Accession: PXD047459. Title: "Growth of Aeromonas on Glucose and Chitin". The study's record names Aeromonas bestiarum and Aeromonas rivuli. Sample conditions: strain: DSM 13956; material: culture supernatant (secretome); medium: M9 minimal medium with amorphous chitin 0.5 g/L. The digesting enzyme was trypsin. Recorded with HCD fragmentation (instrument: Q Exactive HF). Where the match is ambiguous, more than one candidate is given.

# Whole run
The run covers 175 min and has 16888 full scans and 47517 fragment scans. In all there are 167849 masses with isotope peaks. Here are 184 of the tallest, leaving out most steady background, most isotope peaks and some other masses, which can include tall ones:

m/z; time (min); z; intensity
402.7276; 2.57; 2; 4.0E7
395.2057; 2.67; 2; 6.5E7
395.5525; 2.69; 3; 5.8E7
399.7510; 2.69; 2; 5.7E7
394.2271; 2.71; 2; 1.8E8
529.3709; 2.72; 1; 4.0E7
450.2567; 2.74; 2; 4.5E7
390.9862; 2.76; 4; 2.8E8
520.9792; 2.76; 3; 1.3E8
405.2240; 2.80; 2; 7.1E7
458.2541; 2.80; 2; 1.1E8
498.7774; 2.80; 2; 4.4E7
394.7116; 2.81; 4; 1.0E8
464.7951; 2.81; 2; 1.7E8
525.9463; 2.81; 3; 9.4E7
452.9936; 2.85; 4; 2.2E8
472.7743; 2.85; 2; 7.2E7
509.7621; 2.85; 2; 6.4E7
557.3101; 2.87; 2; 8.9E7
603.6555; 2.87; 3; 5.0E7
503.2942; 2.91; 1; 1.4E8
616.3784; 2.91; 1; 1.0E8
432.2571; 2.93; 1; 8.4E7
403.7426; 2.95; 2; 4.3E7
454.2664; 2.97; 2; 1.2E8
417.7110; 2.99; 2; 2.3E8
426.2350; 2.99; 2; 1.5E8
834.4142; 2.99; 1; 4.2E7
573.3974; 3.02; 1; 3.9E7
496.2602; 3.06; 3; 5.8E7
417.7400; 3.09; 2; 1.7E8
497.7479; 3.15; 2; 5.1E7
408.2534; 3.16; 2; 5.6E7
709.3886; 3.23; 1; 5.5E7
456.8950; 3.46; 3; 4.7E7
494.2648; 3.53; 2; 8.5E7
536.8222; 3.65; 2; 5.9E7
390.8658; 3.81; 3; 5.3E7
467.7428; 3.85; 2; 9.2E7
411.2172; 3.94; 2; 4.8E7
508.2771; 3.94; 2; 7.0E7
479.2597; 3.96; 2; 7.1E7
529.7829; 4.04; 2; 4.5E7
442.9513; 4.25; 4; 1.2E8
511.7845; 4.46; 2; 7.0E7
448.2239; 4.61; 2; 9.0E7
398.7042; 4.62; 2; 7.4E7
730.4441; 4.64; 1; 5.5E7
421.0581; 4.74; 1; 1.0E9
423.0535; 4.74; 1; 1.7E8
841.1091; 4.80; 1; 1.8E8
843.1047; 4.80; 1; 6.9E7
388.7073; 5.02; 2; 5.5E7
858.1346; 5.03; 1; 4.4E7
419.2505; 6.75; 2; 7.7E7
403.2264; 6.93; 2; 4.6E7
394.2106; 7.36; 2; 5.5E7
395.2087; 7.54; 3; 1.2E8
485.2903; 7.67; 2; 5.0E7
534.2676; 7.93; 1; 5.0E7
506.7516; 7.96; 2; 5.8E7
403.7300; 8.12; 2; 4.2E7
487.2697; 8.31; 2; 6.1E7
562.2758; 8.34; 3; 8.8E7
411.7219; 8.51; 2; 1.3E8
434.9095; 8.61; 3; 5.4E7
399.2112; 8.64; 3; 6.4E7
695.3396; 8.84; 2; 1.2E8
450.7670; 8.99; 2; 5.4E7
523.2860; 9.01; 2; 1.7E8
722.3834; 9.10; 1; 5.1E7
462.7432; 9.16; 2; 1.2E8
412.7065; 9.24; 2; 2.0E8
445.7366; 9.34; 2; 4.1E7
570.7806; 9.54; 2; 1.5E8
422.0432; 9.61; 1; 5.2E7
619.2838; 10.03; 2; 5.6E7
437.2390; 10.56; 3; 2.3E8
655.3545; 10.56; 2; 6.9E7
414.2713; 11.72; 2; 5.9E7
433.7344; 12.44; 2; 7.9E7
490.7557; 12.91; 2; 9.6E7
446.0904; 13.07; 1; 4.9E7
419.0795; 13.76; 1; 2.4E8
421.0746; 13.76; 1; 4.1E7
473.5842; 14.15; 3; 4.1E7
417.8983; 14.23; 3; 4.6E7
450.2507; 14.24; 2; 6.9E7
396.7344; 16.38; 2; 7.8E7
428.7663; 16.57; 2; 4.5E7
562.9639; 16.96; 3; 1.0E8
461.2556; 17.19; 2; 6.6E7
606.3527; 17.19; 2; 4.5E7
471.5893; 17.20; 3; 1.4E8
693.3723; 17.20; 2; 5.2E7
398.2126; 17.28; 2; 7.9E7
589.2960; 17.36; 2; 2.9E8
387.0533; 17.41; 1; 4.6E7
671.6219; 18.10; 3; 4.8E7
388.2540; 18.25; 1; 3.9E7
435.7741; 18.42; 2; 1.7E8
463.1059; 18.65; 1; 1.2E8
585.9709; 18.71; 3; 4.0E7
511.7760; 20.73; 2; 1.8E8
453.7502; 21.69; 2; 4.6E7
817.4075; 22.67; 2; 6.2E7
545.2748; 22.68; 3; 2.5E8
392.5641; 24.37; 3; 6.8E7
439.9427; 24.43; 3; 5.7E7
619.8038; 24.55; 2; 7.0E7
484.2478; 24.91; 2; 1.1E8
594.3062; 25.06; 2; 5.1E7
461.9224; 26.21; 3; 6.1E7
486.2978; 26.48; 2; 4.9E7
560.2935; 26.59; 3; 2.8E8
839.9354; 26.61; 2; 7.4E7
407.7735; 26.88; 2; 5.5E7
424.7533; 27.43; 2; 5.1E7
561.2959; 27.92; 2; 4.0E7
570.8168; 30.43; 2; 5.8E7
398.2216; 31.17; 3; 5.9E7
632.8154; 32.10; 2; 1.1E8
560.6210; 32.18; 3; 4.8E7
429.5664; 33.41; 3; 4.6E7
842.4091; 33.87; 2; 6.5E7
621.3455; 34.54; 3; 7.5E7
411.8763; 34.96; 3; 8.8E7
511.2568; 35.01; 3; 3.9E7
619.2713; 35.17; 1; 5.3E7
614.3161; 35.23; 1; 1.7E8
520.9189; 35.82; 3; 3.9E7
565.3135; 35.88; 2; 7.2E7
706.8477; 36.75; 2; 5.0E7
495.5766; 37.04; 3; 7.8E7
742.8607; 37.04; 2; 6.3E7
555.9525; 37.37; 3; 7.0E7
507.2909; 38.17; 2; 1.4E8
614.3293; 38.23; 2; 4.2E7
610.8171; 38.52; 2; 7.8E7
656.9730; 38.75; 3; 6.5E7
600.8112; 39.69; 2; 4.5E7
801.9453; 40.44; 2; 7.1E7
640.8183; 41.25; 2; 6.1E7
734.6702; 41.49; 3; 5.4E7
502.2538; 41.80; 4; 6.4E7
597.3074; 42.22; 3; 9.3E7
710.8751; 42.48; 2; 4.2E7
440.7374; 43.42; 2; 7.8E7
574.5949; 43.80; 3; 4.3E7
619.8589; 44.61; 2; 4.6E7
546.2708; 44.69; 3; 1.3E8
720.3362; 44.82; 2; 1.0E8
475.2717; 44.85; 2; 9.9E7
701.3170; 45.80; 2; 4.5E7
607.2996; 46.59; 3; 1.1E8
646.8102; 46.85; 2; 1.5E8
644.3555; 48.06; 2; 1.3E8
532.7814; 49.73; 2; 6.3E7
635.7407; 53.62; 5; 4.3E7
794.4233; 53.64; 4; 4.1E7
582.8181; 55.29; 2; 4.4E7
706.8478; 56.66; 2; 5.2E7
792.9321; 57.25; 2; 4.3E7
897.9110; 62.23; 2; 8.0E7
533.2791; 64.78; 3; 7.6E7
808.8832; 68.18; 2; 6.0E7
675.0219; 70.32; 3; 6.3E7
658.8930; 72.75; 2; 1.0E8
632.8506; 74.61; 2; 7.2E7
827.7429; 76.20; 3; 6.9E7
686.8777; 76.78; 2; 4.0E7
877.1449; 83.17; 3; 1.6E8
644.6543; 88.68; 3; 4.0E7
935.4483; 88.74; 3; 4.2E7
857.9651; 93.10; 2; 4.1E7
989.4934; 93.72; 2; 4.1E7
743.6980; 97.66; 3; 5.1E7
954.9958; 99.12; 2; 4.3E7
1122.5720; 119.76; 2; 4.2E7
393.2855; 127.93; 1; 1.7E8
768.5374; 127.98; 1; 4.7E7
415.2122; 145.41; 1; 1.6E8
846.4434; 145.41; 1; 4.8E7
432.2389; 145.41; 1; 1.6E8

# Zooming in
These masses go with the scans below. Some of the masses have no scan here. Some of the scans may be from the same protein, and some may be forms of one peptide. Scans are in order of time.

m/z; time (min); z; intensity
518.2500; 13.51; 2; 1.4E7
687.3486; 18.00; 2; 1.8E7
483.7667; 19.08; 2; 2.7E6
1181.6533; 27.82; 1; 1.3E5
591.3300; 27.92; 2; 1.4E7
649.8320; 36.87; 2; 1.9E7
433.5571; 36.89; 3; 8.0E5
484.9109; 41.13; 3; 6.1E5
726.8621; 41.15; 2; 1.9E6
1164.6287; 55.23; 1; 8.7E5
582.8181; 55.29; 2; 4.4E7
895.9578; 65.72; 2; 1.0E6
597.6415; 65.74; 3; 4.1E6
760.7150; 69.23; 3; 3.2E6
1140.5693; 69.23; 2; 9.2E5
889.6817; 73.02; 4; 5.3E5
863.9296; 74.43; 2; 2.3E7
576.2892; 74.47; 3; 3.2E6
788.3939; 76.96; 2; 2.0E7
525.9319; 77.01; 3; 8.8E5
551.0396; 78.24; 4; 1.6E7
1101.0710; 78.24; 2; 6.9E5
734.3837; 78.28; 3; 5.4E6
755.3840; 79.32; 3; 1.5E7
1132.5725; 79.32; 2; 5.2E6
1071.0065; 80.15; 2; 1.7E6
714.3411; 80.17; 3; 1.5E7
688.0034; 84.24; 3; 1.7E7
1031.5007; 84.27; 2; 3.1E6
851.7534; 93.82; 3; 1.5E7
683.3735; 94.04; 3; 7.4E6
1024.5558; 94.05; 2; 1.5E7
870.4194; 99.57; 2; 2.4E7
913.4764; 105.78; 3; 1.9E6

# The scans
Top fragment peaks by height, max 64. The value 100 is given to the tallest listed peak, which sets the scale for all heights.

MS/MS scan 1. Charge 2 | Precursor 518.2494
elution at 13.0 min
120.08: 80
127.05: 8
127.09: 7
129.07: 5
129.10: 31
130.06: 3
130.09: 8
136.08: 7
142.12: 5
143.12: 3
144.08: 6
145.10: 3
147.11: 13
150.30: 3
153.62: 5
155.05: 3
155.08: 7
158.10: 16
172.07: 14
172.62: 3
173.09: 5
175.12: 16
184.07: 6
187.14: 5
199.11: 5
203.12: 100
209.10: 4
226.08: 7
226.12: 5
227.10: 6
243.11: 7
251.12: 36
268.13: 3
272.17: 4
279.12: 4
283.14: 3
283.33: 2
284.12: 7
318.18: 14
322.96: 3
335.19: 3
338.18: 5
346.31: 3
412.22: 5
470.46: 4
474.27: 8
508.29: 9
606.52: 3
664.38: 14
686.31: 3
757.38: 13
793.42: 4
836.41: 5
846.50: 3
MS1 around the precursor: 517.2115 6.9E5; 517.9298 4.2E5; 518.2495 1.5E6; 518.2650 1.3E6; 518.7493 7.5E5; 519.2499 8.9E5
Interpreted peaks: y1+ +K at 147.11, y3+ +GN at 318.18, y5+ +GV at 474.27, y8+ +GPE at 757.38, b2+ +FM at 279.12, y1-H2O+ at 129.10, y1-NH3+ at 130.09, a2+ at 251.12, GPE internal at 284.12, immonium F at 120.08
Proposed sequence: FMGPEGVGNK (toss-up)

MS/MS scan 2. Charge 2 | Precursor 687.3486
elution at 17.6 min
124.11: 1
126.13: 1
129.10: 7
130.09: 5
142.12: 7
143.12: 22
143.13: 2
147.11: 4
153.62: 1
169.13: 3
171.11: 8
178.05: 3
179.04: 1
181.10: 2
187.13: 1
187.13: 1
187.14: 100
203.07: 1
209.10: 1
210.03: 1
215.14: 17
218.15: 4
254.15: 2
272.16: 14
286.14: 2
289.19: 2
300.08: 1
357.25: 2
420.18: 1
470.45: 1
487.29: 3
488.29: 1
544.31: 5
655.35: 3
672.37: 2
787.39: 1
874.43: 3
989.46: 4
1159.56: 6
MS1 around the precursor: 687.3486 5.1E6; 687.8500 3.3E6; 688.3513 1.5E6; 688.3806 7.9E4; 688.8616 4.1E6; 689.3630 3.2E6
Interpreted peaks: y1+ +K at 147.11, y2+ +A at 218.15, y3+ +A at 289.19, y5+ +PT at 487.29, y6+ +G at 544.31, y7+ +Q at 672.37, y8+ +D at 787.39, y9+ +S at 874.43, y10+ +D at 989.46, y12+ +GL at 1159.56, b2+ +TI at 215.14, b3+ +G at 272.16, y1-H2O+ at 129.10, y1-NH3+ at 130.09, y7-NH3+ at 655.35, b3-H2O+ at 254.15, a2+ at 187.14, IG-CO internal at 143.12, IG internal at 171.11, DS internal at 203.07, GLD internal at 286.14
Proposed sequence: TIGLDSDQGPTAAK (near certain)

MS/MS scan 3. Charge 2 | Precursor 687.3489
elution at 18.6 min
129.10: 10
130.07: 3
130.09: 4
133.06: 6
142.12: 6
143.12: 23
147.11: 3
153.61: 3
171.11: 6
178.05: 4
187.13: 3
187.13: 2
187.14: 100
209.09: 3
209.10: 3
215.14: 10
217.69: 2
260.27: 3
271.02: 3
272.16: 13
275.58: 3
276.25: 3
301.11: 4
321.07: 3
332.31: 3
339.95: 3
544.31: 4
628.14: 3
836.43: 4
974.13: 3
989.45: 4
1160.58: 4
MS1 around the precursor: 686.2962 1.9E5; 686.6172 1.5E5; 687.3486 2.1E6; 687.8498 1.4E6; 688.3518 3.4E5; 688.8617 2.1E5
The same precursor as scan 2. Recurring here: that scan's b2+, b3+, y1+, y6+ and y10+.
Interpreted peaks: y1+ +K at 147.11, y6+ at 544.31, y10+ at 989.45, b2+ +TI at 215.14, b3+ +G at 272.16, y1-H2O+ at 129.10, y1-NH3+ at 130.09, a2+ at 187.14, IG-CO internal at 143.12, IG internal at 171.11, DQG internal at 301.11
Proposed sequence: TIGLDSDQGPTAAK (very likely)

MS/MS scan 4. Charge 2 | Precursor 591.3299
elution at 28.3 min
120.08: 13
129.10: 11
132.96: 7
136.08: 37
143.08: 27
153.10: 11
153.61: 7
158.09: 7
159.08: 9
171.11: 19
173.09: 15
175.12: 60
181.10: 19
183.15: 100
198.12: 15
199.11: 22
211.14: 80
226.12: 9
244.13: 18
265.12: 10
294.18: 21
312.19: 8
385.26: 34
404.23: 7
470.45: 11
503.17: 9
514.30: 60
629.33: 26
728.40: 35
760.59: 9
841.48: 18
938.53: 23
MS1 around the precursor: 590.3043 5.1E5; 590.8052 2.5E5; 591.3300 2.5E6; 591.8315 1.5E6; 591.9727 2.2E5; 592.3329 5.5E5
Interpreted peaks: y1+ +R at 175.12, y3+ +PI at 385.26, y4+ +E at 514.30, y5+ +D at 629.33, y6+ +V at 728.40, y7+ +L at 841.48, y8+ +P at 938.53, b2+ +AA at 143.08, b3+ +T at 244.13, y1-NH3+ at 158.09, b3-H2O+ at 226.12, TP-CO internal at 171.11, AT internal at 173.09, TP-H2O internal at 181.10, PL-CO internal at 183.15, TP internal at 199.11, PL internal at 211.14, TPL-H2O internal at 294.18, TPL internal at 312.19
Proposed sequence: AATPLVDEPIR (near certain)

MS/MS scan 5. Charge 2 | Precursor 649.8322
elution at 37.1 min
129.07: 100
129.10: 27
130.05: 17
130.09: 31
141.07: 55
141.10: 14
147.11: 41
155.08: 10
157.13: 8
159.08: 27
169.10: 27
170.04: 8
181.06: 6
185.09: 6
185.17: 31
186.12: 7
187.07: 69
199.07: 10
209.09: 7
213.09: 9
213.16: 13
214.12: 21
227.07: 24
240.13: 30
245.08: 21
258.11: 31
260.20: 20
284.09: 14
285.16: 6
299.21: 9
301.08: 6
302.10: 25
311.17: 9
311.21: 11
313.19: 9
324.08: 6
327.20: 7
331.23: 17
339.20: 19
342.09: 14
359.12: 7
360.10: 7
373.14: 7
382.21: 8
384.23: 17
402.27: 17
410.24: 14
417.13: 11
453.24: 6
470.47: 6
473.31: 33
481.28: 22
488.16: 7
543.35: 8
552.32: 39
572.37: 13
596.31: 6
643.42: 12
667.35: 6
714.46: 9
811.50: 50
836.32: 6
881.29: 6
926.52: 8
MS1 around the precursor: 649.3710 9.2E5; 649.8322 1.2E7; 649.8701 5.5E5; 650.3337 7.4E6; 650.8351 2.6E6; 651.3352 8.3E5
Interpreted peaks: y1+ +K at 147.11, y2+ +I at 260.20, y3+ +A at 331.23, y4+ +A at 402.27, y5+ +A at 473.31, y6+ +V at 572.37, y7+ +A at 643.42, y8+ +A at 714.46, y9+ +P at 811.50, y10+ +D at 926.52, b2+ +AG at 129.07, b3+ +E at 258.11, b4+ +D at 373.14, b5+ +D at 488.16, y1-H2O+ at 129.10, y1-NH3+ at 130.09, AAA internal at 214.12, PAA internal at 240.13, GED-H2O internal at 284.09, GED internal at 302.10, AAVA internal at 313.19, AAAI internal at 327.20, PAAV internal at 339.20, EDD-H2O internal at 342.09, EDD internal at 360.10, PAAVA internal at 410.24, GEDD internal at 417.13, PAAVAA internal at 481.28
Proposed sequence: AGEDDPAAVAAAIK (near certain)

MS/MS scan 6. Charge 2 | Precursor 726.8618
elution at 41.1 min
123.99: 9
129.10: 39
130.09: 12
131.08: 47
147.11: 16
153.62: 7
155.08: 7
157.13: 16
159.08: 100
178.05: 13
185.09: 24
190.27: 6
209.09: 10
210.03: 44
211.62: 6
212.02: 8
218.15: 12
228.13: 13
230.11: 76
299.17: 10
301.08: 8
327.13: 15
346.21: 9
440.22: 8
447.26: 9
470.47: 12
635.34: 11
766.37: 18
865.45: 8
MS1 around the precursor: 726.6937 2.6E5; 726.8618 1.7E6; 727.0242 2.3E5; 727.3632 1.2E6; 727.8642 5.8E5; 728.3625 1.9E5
Interpreted peaks: y1+ +K at 147.11, y2+ +A at 218.15, y4+ +GA at 346.21, y5+ +T at 447.26, y7+ +TS at 635.34, y8+ +M at 766.37, y9+ +V at 865.45, b2+ +SA at 159.08, b3+ +A at 230.11, y1-H2O+ at 129.10, y1-NH3+ at 130.09, b5-NH3+ at 440.22, a2+ at 131.08, LN internal at 228.13, ALN internal at 299.17
Proposed sequence: SAALNMVMTSTGAAK (near certain)

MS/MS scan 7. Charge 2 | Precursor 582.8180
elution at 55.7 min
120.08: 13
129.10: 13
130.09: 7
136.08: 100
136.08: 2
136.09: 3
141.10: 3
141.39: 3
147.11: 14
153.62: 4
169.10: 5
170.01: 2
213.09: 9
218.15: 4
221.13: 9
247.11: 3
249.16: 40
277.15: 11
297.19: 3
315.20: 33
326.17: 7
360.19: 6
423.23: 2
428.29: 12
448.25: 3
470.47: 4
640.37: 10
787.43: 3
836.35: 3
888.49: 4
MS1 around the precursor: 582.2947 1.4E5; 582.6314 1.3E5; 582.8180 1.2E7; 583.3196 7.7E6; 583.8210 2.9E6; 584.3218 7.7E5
Interpreted peaks: y1+ +K at 147.11, y2+ +A at 218.15, y3+ +P at 315.20, y4+ +L at 428.29, y6+ +PD at 640.37, y7+ +F at 787.43, y8+ +T at 888.49, b2+ +IY at 277.15, y1-H2O+ at 129.10, y1-NH3+ at 130.09, y3-H2O+ at 297.19, b3-H2O+ at 360.19, a2+ at 249.16, PA-CO internal at 141.10, PA internal at 169.10, PD internal at 213.09, PDL internal at 326.17, immonium F at 120.08, immonium Y at 136.08
Proposed sequence: IYTFPDLPAK (near certain)

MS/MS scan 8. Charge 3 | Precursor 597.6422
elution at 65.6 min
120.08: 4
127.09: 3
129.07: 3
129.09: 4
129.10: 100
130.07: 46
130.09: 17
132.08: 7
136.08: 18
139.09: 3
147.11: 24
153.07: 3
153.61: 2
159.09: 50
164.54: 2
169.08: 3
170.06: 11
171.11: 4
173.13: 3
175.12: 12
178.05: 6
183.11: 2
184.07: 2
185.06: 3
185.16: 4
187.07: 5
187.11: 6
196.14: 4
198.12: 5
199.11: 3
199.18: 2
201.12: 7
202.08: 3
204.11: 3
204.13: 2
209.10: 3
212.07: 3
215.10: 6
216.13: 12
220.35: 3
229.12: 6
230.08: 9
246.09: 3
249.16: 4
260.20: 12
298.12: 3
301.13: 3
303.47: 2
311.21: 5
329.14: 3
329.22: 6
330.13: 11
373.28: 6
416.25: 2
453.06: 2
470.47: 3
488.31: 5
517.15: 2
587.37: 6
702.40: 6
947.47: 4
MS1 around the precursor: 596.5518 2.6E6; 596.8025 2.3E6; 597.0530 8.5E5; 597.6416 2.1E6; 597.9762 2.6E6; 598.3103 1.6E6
Interpreted peaks: y1+ +K at 147.11, y2+ +L at 260.20, y3+ +L at 373.28, y4+ +D at 488.31, y5+ +V at 587.37, y6+ +D at 702.40, b2+ +SK at 216.13, b3+ +L at 329.22, b4+ +S at 416.25, y1-H2O+ at 129.10, y1-NH3+ at 130.09, b2-H2O+ at 198.12, b2-NH3+ at 199.11, b3-H2O+ at 311.21, DVD internal at 330.13, immonium W at 159.09
Proposed sequence: SKLSNWQNMDVDLLK (near certain)

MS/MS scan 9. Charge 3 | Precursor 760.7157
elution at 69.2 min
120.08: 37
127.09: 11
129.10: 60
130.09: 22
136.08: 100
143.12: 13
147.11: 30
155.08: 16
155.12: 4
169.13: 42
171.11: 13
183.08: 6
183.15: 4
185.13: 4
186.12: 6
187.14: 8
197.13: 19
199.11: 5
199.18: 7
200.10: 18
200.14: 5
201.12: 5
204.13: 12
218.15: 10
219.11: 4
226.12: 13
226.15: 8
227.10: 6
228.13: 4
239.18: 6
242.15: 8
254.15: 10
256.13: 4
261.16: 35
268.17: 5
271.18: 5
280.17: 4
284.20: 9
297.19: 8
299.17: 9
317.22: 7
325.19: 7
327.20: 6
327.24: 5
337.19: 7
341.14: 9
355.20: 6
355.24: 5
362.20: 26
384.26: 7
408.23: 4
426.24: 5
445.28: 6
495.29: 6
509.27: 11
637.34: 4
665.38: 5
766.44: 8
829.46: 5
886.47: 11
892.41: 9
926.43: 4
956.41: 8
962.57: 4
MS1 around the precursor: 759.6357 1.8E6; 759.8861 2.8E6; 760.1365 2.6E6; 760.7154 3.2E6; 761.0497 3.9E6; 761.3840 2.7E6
Interpreted peaks: y1+ +K at 147.11, y2+ +G at 204.13, y3+ +G at 261.16, y4+ +T at 362.20, y5+ +F at 509.27, y6+ +Q at 637.34, y9+ +GDM(ox) at 956.41, b2+ +IG at 171.11, b3+ +I at 284.20, b4+ +A at 355.24, b9+ at 766.44, b11+ +PV at 962.57, y1-H2O+ at 129.10, y1-NH3+ at 130.09, y2-H2O+ at 186.12, y9-CH4SO+ at 892.41, y18-NH3++ at 926.43, a2+ at 143.12, a4+ at 327.24, GP-CO internal at 127.09, GP internal at 155.08, PV-CO internal at 169.13, IA internal at 185.13, PV internal at 197.13, AQ internal at 200.10, VT internal at 201.12, AGP internal at 226.12, GIA internal at 242.15, GPV internal at 254.15, TGP internal at 256.13, PVA internal at 268.17, VAQ internal at 299.17, AGPV internal at 325.19, GPVT internal at 355.20, immonium F at 120.08, immonium Y at 136.08
Proposed sequence: IGIAGPVTGPVAQYGDM(ox)QFTGGK (near certain)

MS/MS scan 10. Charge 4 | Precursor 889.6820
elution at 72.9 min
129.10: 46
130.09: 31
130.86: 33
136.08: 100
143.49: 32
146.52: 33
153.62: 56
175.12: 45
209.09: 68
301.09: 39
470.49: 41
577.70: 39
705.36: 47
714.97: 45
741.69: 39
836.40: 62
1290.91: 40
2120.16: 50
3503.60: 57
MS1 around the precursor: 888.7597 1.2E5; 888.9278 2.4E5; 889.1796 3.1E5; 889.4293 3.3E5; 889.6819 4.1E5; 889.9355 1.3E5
Interpreted peaks: none made
Proposed sequence: no reliable match

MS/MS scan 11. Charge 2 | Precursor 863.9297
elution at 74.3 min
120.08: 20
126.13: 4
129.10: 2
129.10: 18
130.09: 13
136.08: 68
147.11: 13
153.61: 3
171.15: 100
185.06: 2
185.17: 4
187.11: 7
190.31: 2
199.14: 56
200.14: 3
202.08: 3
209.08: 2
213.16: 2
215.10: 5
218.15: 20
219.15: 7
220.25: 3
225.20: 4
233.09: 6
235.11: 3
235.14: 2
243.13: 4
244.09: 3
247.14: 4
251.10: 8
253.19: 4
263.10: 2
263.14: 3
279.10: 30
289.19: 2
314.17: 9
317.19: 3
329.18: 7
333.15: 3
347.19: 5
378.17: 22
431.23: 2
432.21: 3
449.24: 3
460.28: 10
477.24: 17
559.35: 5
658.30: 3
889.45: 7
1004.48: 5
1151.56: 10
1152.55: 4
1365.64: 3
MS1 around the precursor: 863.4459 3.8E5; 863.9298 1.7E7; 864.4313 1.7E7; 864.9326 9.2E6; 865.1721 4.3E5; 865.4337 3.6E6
Interpreted peaks: y1+ +K at 147.11, y2+ +A at 218.15, y3+ +E at 347.19, y4+ +L at 460.28, y5+ +V at 559.35, y8+ +SNE at 889.45, y9+ +D at 1004.48, y10+ +F at 1151.56, y12+ +DV at 1365.64, b2+ +VV at 199.14, b4+ +YD at 477.24, y1-H2O+ at 129.10, y1-NH3+ at 130.09, y3-H2O+ at 329.18, a2+ at 171.15, a4+ at 449.24, VL-CO internal at 185.17, DV-CO internal at 187.11, SN internal at 202.08, VL internal at 213.16, DV internal at 215.10, VF-CO internal at 219.15, FD-CO internal at 235.11, VY-CO internal at 235.14, LE internal at 243.13, NE internal at 244.09, VF internal at 247.14, YD-CO internal at 251.10, FD internal at 263.10, VY internal at 263.14, YD internal at 279.10, LEA internal at 314.17, VYD internal at 378.17, immonium F at 120.08, immonium Y at 136.08
Proposed sequence: VVYDVFDSNEVLEAK (near certain)

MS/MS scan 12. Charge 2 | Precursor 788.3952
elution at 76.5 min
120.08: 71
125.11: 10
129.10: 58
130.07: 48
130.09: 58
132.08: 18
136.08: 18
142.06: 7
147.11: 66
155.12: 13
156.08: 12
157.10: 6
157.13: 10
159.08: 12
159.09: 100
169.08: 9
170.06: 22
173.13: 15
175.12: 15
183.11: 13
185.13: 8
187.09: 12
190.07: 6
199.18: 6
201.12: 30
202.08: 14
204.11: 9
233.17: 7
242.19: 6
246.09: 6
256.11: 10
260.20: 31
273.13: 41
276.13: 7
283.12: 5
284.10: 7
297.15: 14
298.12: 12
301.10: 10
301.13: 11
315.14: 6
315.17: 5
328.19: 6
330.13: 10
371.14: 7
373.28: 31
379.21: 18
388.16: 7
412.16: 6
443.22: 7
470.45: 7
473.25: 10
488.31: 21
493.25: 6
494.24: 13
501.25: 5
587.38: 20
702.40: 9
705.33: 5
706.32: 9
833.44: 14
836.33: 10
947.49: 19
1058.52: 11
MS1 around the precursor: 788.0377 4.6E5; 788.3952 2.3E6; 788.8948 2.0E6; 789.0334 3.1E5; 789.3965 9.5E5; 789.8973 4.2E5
Against scan 8, the neutral mass is about 215.13 Da lighter. Recurring here: that scan's y1+, y2+, y3+, y4+, y5+ and y6+. Shifted by that mass: that scan's b4+ to 201.12 (b2+ here).
Interpreted peaks: y1+ +K at 147.11, y2+ +L at 260.20, y3+ +L at 373.28, y4+ +D at 488.31, y5+ +V at 587.38, y6+ +D at 702.40, y7+ +M at 833.44, y8+ +N at 947.49, b2+ +LS at 201.12, b3+ +N at 315.17, y1-H2O+ at 129.10, y1-NH3+ at 130.09, y2-H2O+ at 242.19, y9-NH3+ at 1058.52, b2-H2O+ at 183.11, b3-H2O+ at 297.15, a2+ at 173.13, SN internal at 202.08, NM internal at 246.09, NW-CO internal at 273.13, NW internal at 301.13, WQ internal at 315.14, VDL internal at 328.19, DVD internal at 330.13, SNW internal at 388.16, DVDL internal at 443.22, immonium W at 159.09
Proposed sequence: LSNWQNMDVDLLK (near certain)

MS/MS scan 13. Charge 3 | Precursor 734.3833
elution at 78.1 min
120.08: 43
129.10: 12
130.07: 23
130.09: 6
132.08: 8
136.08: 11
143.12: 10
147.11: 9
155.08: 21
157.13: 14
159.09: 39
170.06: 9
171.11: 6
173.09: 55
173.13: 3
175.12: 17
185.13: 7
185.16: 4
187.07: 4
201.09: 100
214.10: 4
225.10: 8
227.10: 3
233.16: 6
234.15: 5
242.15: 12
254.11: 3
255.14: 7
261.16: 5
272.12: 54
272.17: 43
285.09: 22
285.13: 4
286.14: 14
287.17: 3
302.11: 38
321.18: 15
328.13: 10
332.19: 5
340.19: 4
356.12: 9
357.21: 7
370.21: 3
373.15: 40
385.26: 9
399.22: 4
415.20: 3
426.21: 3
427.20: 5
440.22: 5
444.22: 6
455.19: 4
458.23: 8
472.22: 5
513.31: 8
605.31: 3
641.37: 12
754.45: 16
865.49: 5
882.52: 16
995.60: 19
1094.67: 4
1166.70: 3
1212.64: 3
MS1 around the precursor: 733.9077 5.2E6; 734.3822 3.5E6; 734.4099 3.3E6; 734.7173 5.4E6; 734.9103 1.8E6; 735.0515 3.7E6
Interpreted peaks: y1+ +K at 147.11, y2+ +S at 234.15, y3+ +S at 321.18, y4+ +H at 458.23, y5+ +F at 605.31, b2+ +AE at 201.09, b3+ +A at 272.12, y1-H2O+ at 129.10, y1-NH3+ at 130.09, y4-H2O+ at 440.22, b3-H2O+ at 254.11, a2+ at 173.09, ALF internal at 332.19, immonium F at 120.08, immonium Y at 136.08
Proposed sequence: AEALFLSIRPYTAYFHSSK (very likely)

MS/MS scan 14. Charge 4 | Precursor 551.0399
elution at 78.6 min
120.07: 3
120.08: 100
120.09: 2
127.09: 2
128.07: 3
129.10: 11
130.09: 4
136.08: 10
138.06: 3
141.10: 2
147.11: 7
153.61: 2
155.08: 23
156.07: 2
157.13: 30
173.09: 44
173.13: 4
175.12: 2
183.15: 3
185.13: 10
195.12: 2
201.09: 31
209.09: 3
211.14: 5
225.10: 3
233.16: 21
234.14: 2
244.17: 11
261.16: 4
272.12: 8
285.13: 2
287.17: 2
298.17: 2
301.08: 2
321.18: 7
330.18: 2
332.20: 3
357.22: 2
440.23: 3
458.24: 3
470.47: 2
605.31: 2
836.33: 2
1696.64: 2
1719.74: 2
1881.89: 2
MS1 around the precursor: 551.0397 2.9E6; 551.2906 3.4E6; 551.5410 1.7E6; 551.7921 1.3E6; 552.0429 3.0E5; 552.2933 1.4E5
The same neutral mass as scan 13, at another charge and at about the same time. Shared peaks include that scan's b2+, b3+, y1+, y2+, y3+, y4+ and y5+.
Interpreted peaks: y1+ +K at 147.11, y2+ +S at 234.14, y3+ +S at 321.18, y4+ +H at 458.24, y5+ +F at 605.31, b2+ +AE at 201.09, b3+ +A at 272.12, y1-H2O+ at 129.10, y1-NH3+ at 130.09, y4-H2O+ at 440.23, a2+ at 173.09, AL-CO internal at 157.13, AL internal at 185.13, HS internal at 225.10, LF-CO internal at 233.16, LF internal at 261.16, FH internal at 285.13, ALF internal at 332.20, immonium F at 120.08, immonium Y at 136.08
Proposed sequence: AEALFLSIRPYTAYFHSSK (very likely)

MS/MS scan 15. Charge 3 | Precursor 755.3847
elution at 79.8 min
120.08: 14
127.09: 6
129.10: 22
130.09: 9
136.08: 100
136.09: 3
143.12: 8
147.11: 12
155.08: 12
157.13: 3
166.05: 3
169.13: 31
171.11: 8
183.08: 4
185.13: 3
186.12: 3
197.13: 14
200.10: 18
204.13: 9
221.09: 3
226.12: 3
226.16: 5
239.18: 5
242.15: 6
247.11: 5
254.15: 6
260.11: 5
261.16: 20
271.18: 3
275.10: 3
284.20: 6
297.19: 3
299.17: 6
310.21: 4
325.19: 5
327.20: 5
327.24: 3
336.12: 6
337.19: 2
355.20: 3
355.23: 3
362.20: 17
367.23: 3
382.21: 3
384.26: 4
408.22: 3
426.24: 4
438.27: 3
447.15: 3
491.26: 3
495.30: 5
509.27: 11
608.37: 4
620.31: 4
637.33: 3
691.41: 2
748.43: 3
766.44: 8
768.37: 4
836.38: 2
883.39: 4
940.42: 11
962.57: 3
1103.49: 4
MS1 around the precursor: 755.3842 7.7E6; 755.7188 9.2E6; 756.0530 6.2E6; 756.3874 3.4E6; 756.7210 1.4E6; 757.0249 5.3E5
Against scan 9, the neutral mass is about 15.99 Da lighter. Shared peaks include that scan's b9+, b11+, y1+, y2+, y3+, y4+, y5+ and y6+. Moved by the same mass: that scan's y9+ to 940.42.
Interpreted peaks: y1+ +K at 147.11, y2+ +G at 204.13, y3+ +G at 261.16, y4+ +T at 362.20, y5+ +F at 509.27, y6+ +Q at 637.33, y7+ +M at 768.37, y8+ +D at 883.39, y9+ +G at 940.42, y10+ +Y at 1103.49, b2+ +IG at 171.11, b3+ +I at 284.20, b4+ +A at 355.23, b7+ +GPV at 608.37, b9+ +TG at 766.44, b11+ +PV at 962.57, y1-H2O+ at 129.10, y1-NH3+ at 130.09, y2-H2O+ at 186.12, y5-H2O+ at 491.26, y6-NH3+ at 620.31, b8-H2O+ at 691.41, b9-H2O+ at 748.43, a2+ at 143.12, a4+ at 327.24, GP-CO internal at 127.09, GP internal at 155.08, IA-CO internal at 157.13, PV-CO internal at 169.13, IA internal at 185.13, PV internal at 197.13, AQ internal at 200.10, YG internal at 221.09, AGP internal at 226.12, GIA internal at 242.15, GPV internal at 254.15, MQ internal at 260.11, VAQ internal at 299.17, AGPV internal at 325.19, YGD internal at 336.12, GPVT internal at 355.20, immonium F at 120.08, immonium Y at 136.08
Proposed sequence: IGIAGPVTGPVAQYGDMQFTGGK (near certain)

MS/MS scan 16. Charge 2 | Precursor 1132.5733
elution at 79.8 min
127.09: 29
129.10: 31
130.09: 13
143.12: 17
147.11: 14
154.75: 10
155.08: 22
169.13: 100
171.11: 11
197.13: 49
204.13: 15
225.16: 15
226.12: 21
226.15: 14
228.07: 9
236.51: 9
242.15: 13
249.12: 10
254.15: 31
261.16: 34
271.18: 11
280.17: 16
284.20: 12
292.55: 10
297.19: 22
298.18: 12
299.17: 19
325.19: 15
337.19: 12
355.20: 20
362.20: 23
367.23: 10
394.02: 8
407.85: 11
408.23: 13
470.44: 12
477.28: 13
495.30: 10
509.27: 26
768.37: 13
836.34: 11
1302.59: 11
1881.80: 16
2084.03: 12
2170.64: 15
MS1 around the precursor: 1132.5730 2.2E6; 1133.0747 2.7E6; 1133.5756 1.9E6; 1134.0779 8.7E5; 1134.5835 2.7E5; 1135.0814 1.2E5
Same neutral mass as scan 15, in a different charge state and at about the same time. Recurring here: that scan's b2+, b3+, y1+, y2+, y3+, y4+, y5+ and y7+.
Interpreted peaks: y1+ +K at 147.11, y2+ +G at 204.13, y3+ +G at 261.16, y4+ +T at 362.20, y5+ +F at 509.27, y7+ +MQ at 768.37, y12+ at 1302.59, b2+ +IG at 171.11, b3+ +I at 284.20, y1-H2O+ at 129.10, y1-NH3+ at 130.09, a2+ at 143.12, AGP internal at 226.12, GIA internal at 242.15, GPV internal at 254.15, PVT internal at 298.18, VAQ internal at 299.17, AGPV internal at 325.19, GPVT internal at 355.20
Proposed sequence: IGIAGPVTGPVAQYGDMQFTGGK (very likely)

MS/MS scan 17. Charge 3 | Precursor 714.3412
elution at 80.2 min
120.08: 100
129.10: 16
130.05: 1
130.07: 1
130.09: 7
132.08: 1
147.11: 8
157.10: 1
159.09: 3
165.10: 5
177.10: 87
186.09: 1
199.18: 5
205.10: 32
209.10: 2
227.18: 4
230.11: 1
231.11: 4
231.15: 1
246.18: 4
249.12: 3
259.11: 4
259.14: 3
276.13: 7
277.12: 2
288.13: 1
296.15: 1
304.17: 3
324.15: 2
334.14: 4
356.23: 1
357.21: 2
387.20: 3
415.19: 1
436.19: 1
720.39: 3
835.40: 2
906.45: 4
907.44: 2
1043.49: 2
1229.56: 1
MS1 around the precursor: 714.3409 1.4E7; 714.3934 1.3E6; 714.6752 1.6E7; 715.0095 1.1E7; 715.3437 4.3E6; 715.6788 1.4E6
Interpreted peaks: y1+ +K at 147.11, y2+ +V at 246.18, y7+ at 720.39, y9+ +AD at 906.45, b2+ +GF at 205.10, b3+ +E at 334.14, y1-H2O+ at 129.10, y1-NH3+ at 130.09, y3-H2O+ at 356.23, y3-NH3+ at 357.21, a2+ at 177.10, GV internal at 157.10, HA internal at 209.10, TQ internal at 230.11, FE-CO internal at 249.12, FE-H2O internal at 259.11, FQ internal at 276.13, FE internal at 277.12, WH-CO internal at 296.15, FGV internal at 304.17, WH internal at 324.15, immonium F at 120.08, immonium W at 159.09
Proposed sequence: GFEFGVFQWHADGTSTQVK (very likely)

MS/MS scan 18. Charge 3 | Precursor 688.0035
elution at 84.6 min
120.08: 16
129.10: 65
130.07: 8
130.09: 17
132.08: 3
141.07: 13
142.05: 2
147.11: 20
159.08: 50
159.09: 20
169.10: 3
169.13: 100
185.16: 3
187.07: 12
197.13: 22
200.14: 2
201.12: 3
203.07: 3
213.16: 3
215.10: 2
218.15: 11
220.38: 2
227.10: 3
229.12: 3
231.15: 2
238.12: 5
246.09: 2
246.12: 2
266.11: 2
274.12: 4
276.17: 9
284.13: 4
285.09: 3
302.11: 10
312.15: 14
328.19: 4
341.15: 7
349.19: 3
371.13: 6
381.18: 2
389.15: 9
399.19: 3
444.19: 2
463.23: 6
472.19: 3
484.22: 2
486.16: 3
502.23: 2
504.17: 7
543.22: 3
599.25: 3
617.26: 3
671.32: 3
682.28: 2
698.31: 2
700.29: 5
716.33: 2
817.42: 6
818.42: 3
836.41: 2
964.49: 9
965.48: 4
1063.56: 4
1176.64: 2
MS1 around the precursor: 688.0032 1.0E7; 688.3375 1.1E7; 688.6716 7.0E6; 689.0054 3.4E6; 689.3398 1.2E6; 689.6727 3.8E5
Interpreted peaks: y1+ +K at 147.11, y2+ +A at 218.15, y3+ +M at 349.19, y4+ +N at 463.23, y7+ +KPE at 817.42, y8+ +F at 964.49, y9+ +V at 1063.56, y10+ +L at 1176.64, b2+ +DA at 187.07, b3+ +P at 284.13, y1-H2O+ at 129.10, y1-NH3+ at 130.09, y2-H2O+ at 200.14, y2-NH3+ at 201.12, y6-H2O+ at 671.32, y17-NH3++ at 965.48, b3-H2O+ at 266.11, a2+ at 159.08, PVD internal at 312.15, DLV internal at 328.19, PEN internal at 341.15, DSW-H2O internal at 371.13, DSW internal at 389.15, PVDS internal at 399.19, PENM internal at 472.19, SWDL internal at 502.23, DSWD internal at 504.17, PENMA internal at 543.22, PVDSWD internal at 700.29, immonium F at 120.08, immonium W at 159.09
Proposed sequence: DAPVDSWDLVFKPENMAK (near certain)

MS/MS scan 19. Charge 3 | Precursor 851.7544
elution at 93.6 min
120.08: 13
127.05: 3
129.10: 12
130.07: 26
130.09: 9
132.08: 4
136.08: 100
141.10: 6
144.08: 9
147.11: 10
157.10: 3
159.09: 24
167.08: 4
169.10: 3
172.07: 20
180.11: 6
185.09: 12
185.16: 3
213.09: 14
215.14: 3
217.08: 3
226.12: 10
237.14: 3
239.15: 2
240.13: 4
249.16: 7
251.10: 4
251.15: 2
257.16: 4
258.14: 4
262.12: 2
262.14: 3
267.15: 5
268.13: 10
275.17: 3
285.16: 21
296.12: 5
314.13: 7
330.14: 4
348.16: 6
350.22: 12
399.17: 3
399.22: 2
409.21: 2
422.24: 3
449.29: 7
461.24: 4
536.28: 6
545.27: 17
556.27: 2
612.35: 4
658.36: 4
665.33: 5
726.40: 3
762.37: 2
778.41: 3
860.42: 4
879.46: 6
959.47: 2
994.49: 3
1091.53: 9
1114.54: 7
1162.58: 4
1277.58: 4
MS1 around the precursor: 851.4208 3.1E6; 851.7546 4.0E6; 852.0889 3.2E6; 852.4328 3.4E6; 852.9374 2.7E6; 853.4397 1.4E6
Interpreted peaks: y1+ +K at 147.11, y2+ +Q at 275.17, y3+ +F at 422.24, y4+ +N at 536.28, y5+ +E at 665.33, y6+ +L at 778.41, y7+ +T at 879.46, y8+ +D at 994.49, y9+ +P at 1091.53, y10+ +A at 1162.58, b3+ +VLH at 350.22, b4+ +V at 449.29, b5+ +Y at 612.35, b6+ +N at 726.40, b9+ +WSD at 1114.54, b10+ +Y at 1277.58, y1-H2O+ at 129.10, y1-NH3+ at 130.09, y2-H2O+ at 257.16, y2-NH3+ at 258.14, a2+ at 185.16, AP-CO internal at 141.10, AP internal at 169.10, PD-CO internal at 185.09, PD internal at 213.09, TL internal at 215.14, DT internal at 217.08, HV internal at 237.14, LH internal at 251.15, NF internal at 262.12, PDT-H2O internal at 296.12, PDT internal at 314.13, PDTLE internal at 556.27, immonium F at 120.08, immonium Y at 136.08, immonium W at 159.09
Proposed sequence: VLHVYNWSDYIAPDTLENFQK at M+1 (near certain)

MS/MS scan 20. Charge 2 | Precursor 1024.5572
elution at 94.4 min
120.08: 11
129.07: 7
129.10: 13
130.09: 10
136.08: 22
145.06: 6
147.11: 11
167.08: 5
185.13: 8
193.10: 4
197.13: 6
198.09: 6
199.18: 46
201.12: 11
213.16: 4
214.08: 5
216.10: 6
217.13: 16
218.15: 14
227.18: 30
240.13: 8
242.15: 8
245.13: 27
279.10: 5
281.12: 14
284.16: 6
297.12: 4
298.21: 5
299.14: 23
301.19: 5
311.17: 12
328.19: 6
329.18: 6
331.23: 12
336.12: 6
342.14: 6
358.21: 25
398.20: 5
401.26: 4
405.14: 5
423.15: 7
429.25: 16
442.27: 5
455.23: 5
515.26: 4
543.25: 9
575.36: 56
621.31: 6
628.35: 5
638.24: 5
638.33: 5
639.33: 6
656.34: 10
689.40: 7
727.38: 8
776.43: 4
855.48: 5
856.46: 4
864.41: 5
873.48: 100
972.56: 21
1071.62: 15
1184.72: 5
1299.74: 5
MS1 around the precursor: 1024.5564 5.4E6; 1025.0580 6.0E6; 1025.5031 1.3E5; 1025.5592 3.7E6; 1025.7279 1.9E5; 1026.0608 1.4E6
Interpreted peaks: y1+ +K at 147.11, y2+ +A at 218.15, y3+ +L at 331.23, y5+ +PF at 575.36, y6+ +N at 689.40, y7+ +S at 776.43, y8+ +P at 873.48, y9+ +V at 972.56, y10+ +V at 1071.62, y11+ +I at 1184.72, y12+ +D at 1299.74, b2+ +LL at 227.18, b3+ +A at 298.21, b5+ +GS at 442.27, b9+ at 864.41, y1-H2O+ at 129.10, y1-NH3+ at 130.09, y2-NH3+ at 201.12, y8-H2O+ at 855.48, y8-NH3+ at 856.46, a2+ at 199.18, AG internal at 129.07, GS internal at 145.06, LA internal at 185.13, VP internal at 197.13, AGS-H2O internal at 198.09, IV internal at 213.16, AGS internal at 216.10, PF-CO internal at 217.13, LAG internal at 242.15, PF internal at 245.13, YD internal at 279.10, PSN-H2O internal at 281.12, VPS internal at 284.16, PSN internal at 299.14, DIV internal at 328.19, LAGS internal at 329.18, GYD internal at 336.12, PFL internal at 358.21, VPSN internal at 398.20, SGYD internal at 423.15, PFLA internal at 429.25, PSNPFL internal at 656.34, immonium F at 120.08, immonium Y at 136.08
Proposed sequence: LLAGSSGYDIVVPSNPFLAK (near certain)

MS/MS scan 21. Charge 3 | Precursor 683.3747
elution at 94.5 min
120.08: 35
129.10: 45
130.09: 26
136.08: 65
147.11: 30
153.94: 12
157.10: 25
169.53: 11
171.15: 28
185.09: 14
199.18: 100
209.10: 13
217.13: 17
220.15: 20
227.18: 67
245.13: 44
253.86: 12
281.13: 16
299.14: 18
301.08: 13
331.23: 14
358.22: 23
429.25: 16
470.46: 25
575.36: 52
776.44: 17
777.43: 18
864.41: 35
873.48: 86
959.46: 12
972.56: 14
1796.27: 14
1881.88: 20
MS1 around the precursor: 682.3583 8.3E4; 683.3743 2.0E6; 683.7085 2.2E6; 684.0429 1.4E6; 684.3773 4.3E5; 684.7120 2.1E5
The same neutral mass as scan 20, at another charge and at about the same time. Shared peaks include scan 20's b2+, b9+, y1+, y3+, y5+, y7+, y8+ and y9+.
Interpreted peaks: y1+ +K at 147.11, y3+ +LA at 331.23, y5+ +PF at 575.36, y7+ +SN at 776.44, y8+ +P at 873.48, y9+ +V at 972.56, b2+ +LL at 227.18, b9+ at 864.41, y1-H2O+ at 129.10, y1-NH3+ at 130.09, a2+ at 199.18, PS-CO internal at 157.10, PS internal at 185.09, PF-CO internal at 217.13, PF internal at 245.13, PSN-H2O internal at 281.13, PSN internal at 299.14, PFL internal at 358.22, PFLA internal at 429.25, immonium F at 120.08, immonium Y at 136.08
Proposed sequence: LLAGSSGYDIVVPSNPFLAK (very likely)

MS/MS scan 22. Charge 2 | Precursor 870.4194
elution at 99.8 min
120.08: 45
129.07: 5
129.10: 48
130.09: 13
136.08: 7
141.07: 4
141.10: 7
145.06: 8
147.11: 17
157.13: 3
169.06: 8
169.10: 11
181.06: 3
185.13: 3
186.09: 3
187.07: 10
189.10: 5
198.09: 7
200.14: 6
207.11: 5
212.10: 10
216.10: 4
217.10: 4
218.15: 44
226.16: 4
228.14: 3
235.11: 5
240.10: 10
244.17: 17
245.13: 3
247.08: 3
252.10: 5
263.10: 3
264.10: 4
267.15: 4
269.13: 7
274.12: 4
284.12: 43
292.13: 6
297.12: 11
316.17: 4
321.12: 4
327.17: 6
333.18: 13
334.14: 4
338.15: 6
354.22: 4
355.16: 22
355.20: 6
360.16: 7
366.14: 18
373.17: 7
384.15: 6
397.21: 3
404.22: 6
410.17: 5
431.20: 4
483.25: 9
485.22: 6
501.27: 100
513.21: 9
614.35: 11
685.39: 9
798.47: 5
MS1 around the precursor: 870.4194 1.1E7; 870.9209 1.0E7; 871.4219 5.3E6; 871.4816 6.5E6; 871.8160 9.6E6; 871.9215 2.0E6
Interpreted peaks: y1+ +K at 147.11, y2+ +A at 218.15, y3+ +D at 333.18, y4+ +A at 404.22, y5+ +P at 501.27, y6+ +I at 614.35, y7+ +A at 685.39, y8+ +L at 798.47, b2+ +EG at 187.07, y1-H2O+ at 129.10, y1-NH3+ at 130.09, y2-H2O+ at 200.14, y5-H2O+ at 483.25, b2-H2O+ at 169.06, b3-H2O+ at 240.10, b4-H2O+ at 297.12, b5-H2O+ at 384.15, GA internal at 129.07, PA-CO internal at 141.10, GS internal at 145.06, LA-CO internal at 157.13, PA internal at 169.10, LA internal at 185.13, GAG internal at 186.09, AGS-H2O internal at 198.09, SF-CO internal at 207.11, AGS internal at 216.10, SF-H2O internal at 217.10, SF internal at 235.11, ML internal at 245.13, DM internal at 247.08, FD internal at 263.10, GSF-H2O internal at 274.12, PAD internal at 284.12, GSF internal at 292.13, MLA internal at 316.17, PADA internal at 355.16, DML internal at 360.16, IPAD internal at 397.21, FFD internal at 410.17, DMLA internal at 431.20, immonium F at 120.08
Proposed sequence: EGAGSFFDMLAIPADAK (likely) / EGAGSFFDMIAIPADAK (long shot)

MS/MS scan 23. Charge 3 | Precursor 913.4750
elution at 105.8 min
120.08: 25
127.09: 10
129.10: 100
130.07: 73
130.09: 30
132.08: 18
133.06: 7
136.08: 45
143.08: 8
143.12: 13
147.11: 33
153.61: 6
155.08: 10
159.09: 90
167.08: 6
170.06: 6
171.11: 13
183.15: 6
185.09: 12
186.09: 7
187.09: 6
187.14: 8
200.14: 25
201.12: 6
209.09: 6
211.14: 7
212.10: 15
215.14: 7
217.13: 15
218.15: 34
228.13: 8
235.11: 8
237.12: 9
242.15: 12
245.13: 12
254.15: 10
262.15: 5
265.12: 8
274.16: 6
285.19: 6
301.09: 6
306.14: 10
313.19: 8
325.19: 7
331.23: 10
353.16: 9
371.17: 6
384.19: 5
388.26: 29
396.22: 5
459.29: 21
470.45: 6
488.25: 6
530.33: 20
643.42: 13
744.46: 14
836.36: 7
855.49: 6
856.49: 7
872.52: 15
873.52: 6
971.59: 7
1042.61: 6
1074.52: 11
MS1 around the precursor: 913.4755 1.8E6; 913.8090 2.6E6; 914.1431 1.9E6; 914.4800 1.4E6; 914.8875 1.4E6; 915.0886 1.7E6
Interpreted peaks: y1+ +K at 147.11, y2+ +A at 218.15, y3+ +I at 331.23, y4+ +G at 388.26, y5+ +A at 459.29, y6+ +A at 530.33, y7+ +L at 643.42, y8+ +T at 744.46, y9+ +Q at 872.52, y10+ +V at 971.59, y11+ +A at 1042.61, b2+ +AK at 200.14, b11+ at 1074.52, y1-H2O+ at 129.10, y1-NH3+ at 130.09, y2-NH3+ at 201.12, y9-NH3+ at 855.49, b3-H2O++ at 120.08, GP-CO internal at 127.09, AA internal at 143.08, AV-CO internal at 143.12, GP internal at 155.08, AV internal at 171.11, GQ internal at 186.09, TL-CO internal at 187.14, TL internal at 215.14, PF-CO internal at 217.13, VQ internal at 228.13, YA internal at 235.11, TY-CO internal at 237.12, AAV internal at 242.15, PF internal at 245.13, TY internal at 265.12, YAA internal at 306.14, LAAG internal at 313.19, VWTT internal at 488.25, immonium Y at 136.08, immonium W at 159.09
Proposed sequence: AKGQDSSGPFVWTTYAAVQTLAAGIAK (near certain)

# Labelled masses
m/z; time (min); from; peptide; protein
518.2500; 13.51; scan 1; FMGPEGVGNK (uncertain); Branched-chain amino acid ABC transporter substrate-binding protein (A0AAP4JGK2), if the peptide is right
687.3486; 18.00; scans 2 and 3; TIGLDSDQGPTAAK; Branched-chain amino acid ABC transporter substrate-binding protein (A0AAP4JGK2)
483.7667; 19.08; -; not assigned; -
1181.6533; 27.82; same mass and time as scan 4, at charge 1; AATPLVDEPIR; Putrescine-binding periplasmic protein (A0AAW7IBW0)
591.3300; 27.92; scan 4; AATPLVDEPIR; Putrescine-binding periplasmic protein (A0AAW7IBW0)
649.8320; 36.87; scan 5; AGEDDPAAVAAAIK; Branched-chain amino acid ABC transporter substrate-binding protein (A0AAP4JGK2)
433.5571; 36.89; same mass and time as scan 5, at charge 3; AGEDDPAAVAAAIK; Branched-chain amino acid ABC transporter substrate-binding protein (A0AAP4JGK2)
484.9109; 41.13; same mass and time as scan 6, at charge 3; SAALNMVMTSTGAAK; Glyceraldehyde-3-phosphate dehydrogenase (A0ABT7PXD3)
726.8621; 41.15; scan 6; SAALNMVMTSTGAAK; Glyceraldehyde-3-phosphate dehydrogenase (A0ABT7PXD3)
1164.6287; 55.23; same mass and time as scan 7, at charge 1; IYTFPDLPAK; Putrescine-binding periplasmic protein (A0AAW7IBW0)
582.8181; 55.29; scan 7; IYTFPDLPAK; Putrescine-binding periplasmic protein (A0AAW7IBW0)
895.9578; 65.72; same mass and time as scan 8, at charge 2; SKLSNWQNMDVDLLK; Putrescine-binding periplasmic protein (A0AAW7IBW0)
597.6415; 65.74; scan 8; SKLSNWQNMDVDLLK; Putrescine-binding periplasmic protein (A0AAW7IBW0)
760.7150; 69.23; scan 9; IGIAGPVTGPVAQYGDM(ox)QFTGGK; Branched-chain amino acid ABC transporter substrate-binding protein (A0AAP4JGK2)
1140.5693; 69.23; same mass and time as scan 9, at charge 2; IGIAGPVTGPVAQYGDM(ox)QFTGGK; Branched-chain amino acid ABC transporter substrate-binding protein (A0AAP4JGK2)
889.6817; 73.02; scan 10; not assigned; -
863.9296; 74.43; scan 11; VVYDVFDSNEVLEAK; Putrescine-binding periplasmic protein (A0AAW7IBW0)
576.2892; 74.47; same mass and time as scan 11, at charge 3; VVYDVFDSNEVLEAK; Putrescine-binding periplasmic protein (A0AAW7IBW0)
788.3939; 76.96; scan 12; LSNWQNMDVDLLK; Putrescine-binding periplasmic protein (A0AAW7IBW0)
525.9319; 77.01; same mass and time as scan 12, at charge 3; LSNWQNMDVDLLK; Putrescine-binding periplasmic protein (A0AAW7IBW0)
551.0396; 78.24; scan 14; AEALFLSIRPYTAYFHSSK; Putrescine-binding periplasmic protein (A0AAW7IBW0)
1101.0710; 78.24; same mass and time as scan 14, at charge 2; AEALFLSIRPYTAYFHSSK; Putrescine-binding periplasmic protein (A0AAW7IBW0)
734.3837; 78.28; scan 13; AEALFLSIRPYTAYFHSSK; Putrescine-binding periplasmic protein (A0AAW7IBW0)
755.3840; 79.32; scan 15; IGIAGPVTGPVAQYGDMQFTGGK; Branched-chain amino acid ABC transporter substrate-binding protein (A0AAP4JGK2)
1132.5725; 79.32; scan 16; IGIAGPVTGPVAQYGDMQFTGGK; Branched-chain amino acid ABC transporter substrate-binding protein (A0AAP4JGK2)
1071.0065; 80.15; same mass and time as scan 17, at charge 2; GFEFGVFQWHADGTSTQVK; Branched-chain amino acid ABC transporter substrate-binding protein (A0AAP4JGK2)
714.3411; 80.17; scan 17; GFEFGVFQWHADGTSTQVK; Branched-chain amino acid ABC transporter substrate-binding protein (A0AAP4JGK2)
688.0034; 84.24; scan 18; DAPVDSWDLVFKPENMAK; Putrescine-binding periplasmic protein (A0AAW7IBW0)
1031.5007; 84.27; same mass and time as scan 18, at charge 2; DAPVDSWDLVFKPENMAK; Putrescine-binding periplasmic protein (A0AAW7IBW0)
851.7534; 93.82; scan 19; VLHVYNWSDYIAPDTLENFQK at M+1; Putrescine-binding periplasmic protein (A0AAW7IBW0)
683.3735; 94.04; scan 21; LLAGSSGYDIVVPSNPFLAK; Putrescine-binding periplasmic protein (A0AAW7IBW0)
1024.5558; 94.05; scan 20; LLAGSSGYDIVVPSNPFLAK; Putrescine-binding periplasmic protein (A0AAW7IBW0)
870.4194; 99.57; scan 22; EGAGSFFDMLAIPADAK (I or L uncertain); Putrescine-binding periplasmic protein (A0AAW7IBW0)
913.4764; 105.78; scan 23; AKGQDSSGPFVWTTYAAVQTLAAGIAK; Branched-chain amino acid ABC transporter substrate-binding protein (A0AAP4JGK2)

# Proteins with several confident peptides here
- Scans 2, 3, 5, 9, 15, 16, 17 and 23: 5 peptides of Branched-chain amino acid ABC transporter substrate-binding protein (OB935_20700, A0AAP4JGK2, Aeromonas bestiarum). These scans cover residues 32-54, 144-157, 294-334 and 355-373 of its 373 residues. Scan 1 may belong here too.
- Scans 4, 7, 8, 11, 12, 13, 14, 18, 19, 20, 21 and 22: 10 peptides of Putrescine-binding periplasmic protein (OB959_16345, A0AAW7IBW0, Aeromonas bestiarum). These scans cover residues 21-41, 47-81, 94-108, 144-161, 199-217, 260-276, 309-319 and 334-343 of its 359 residues.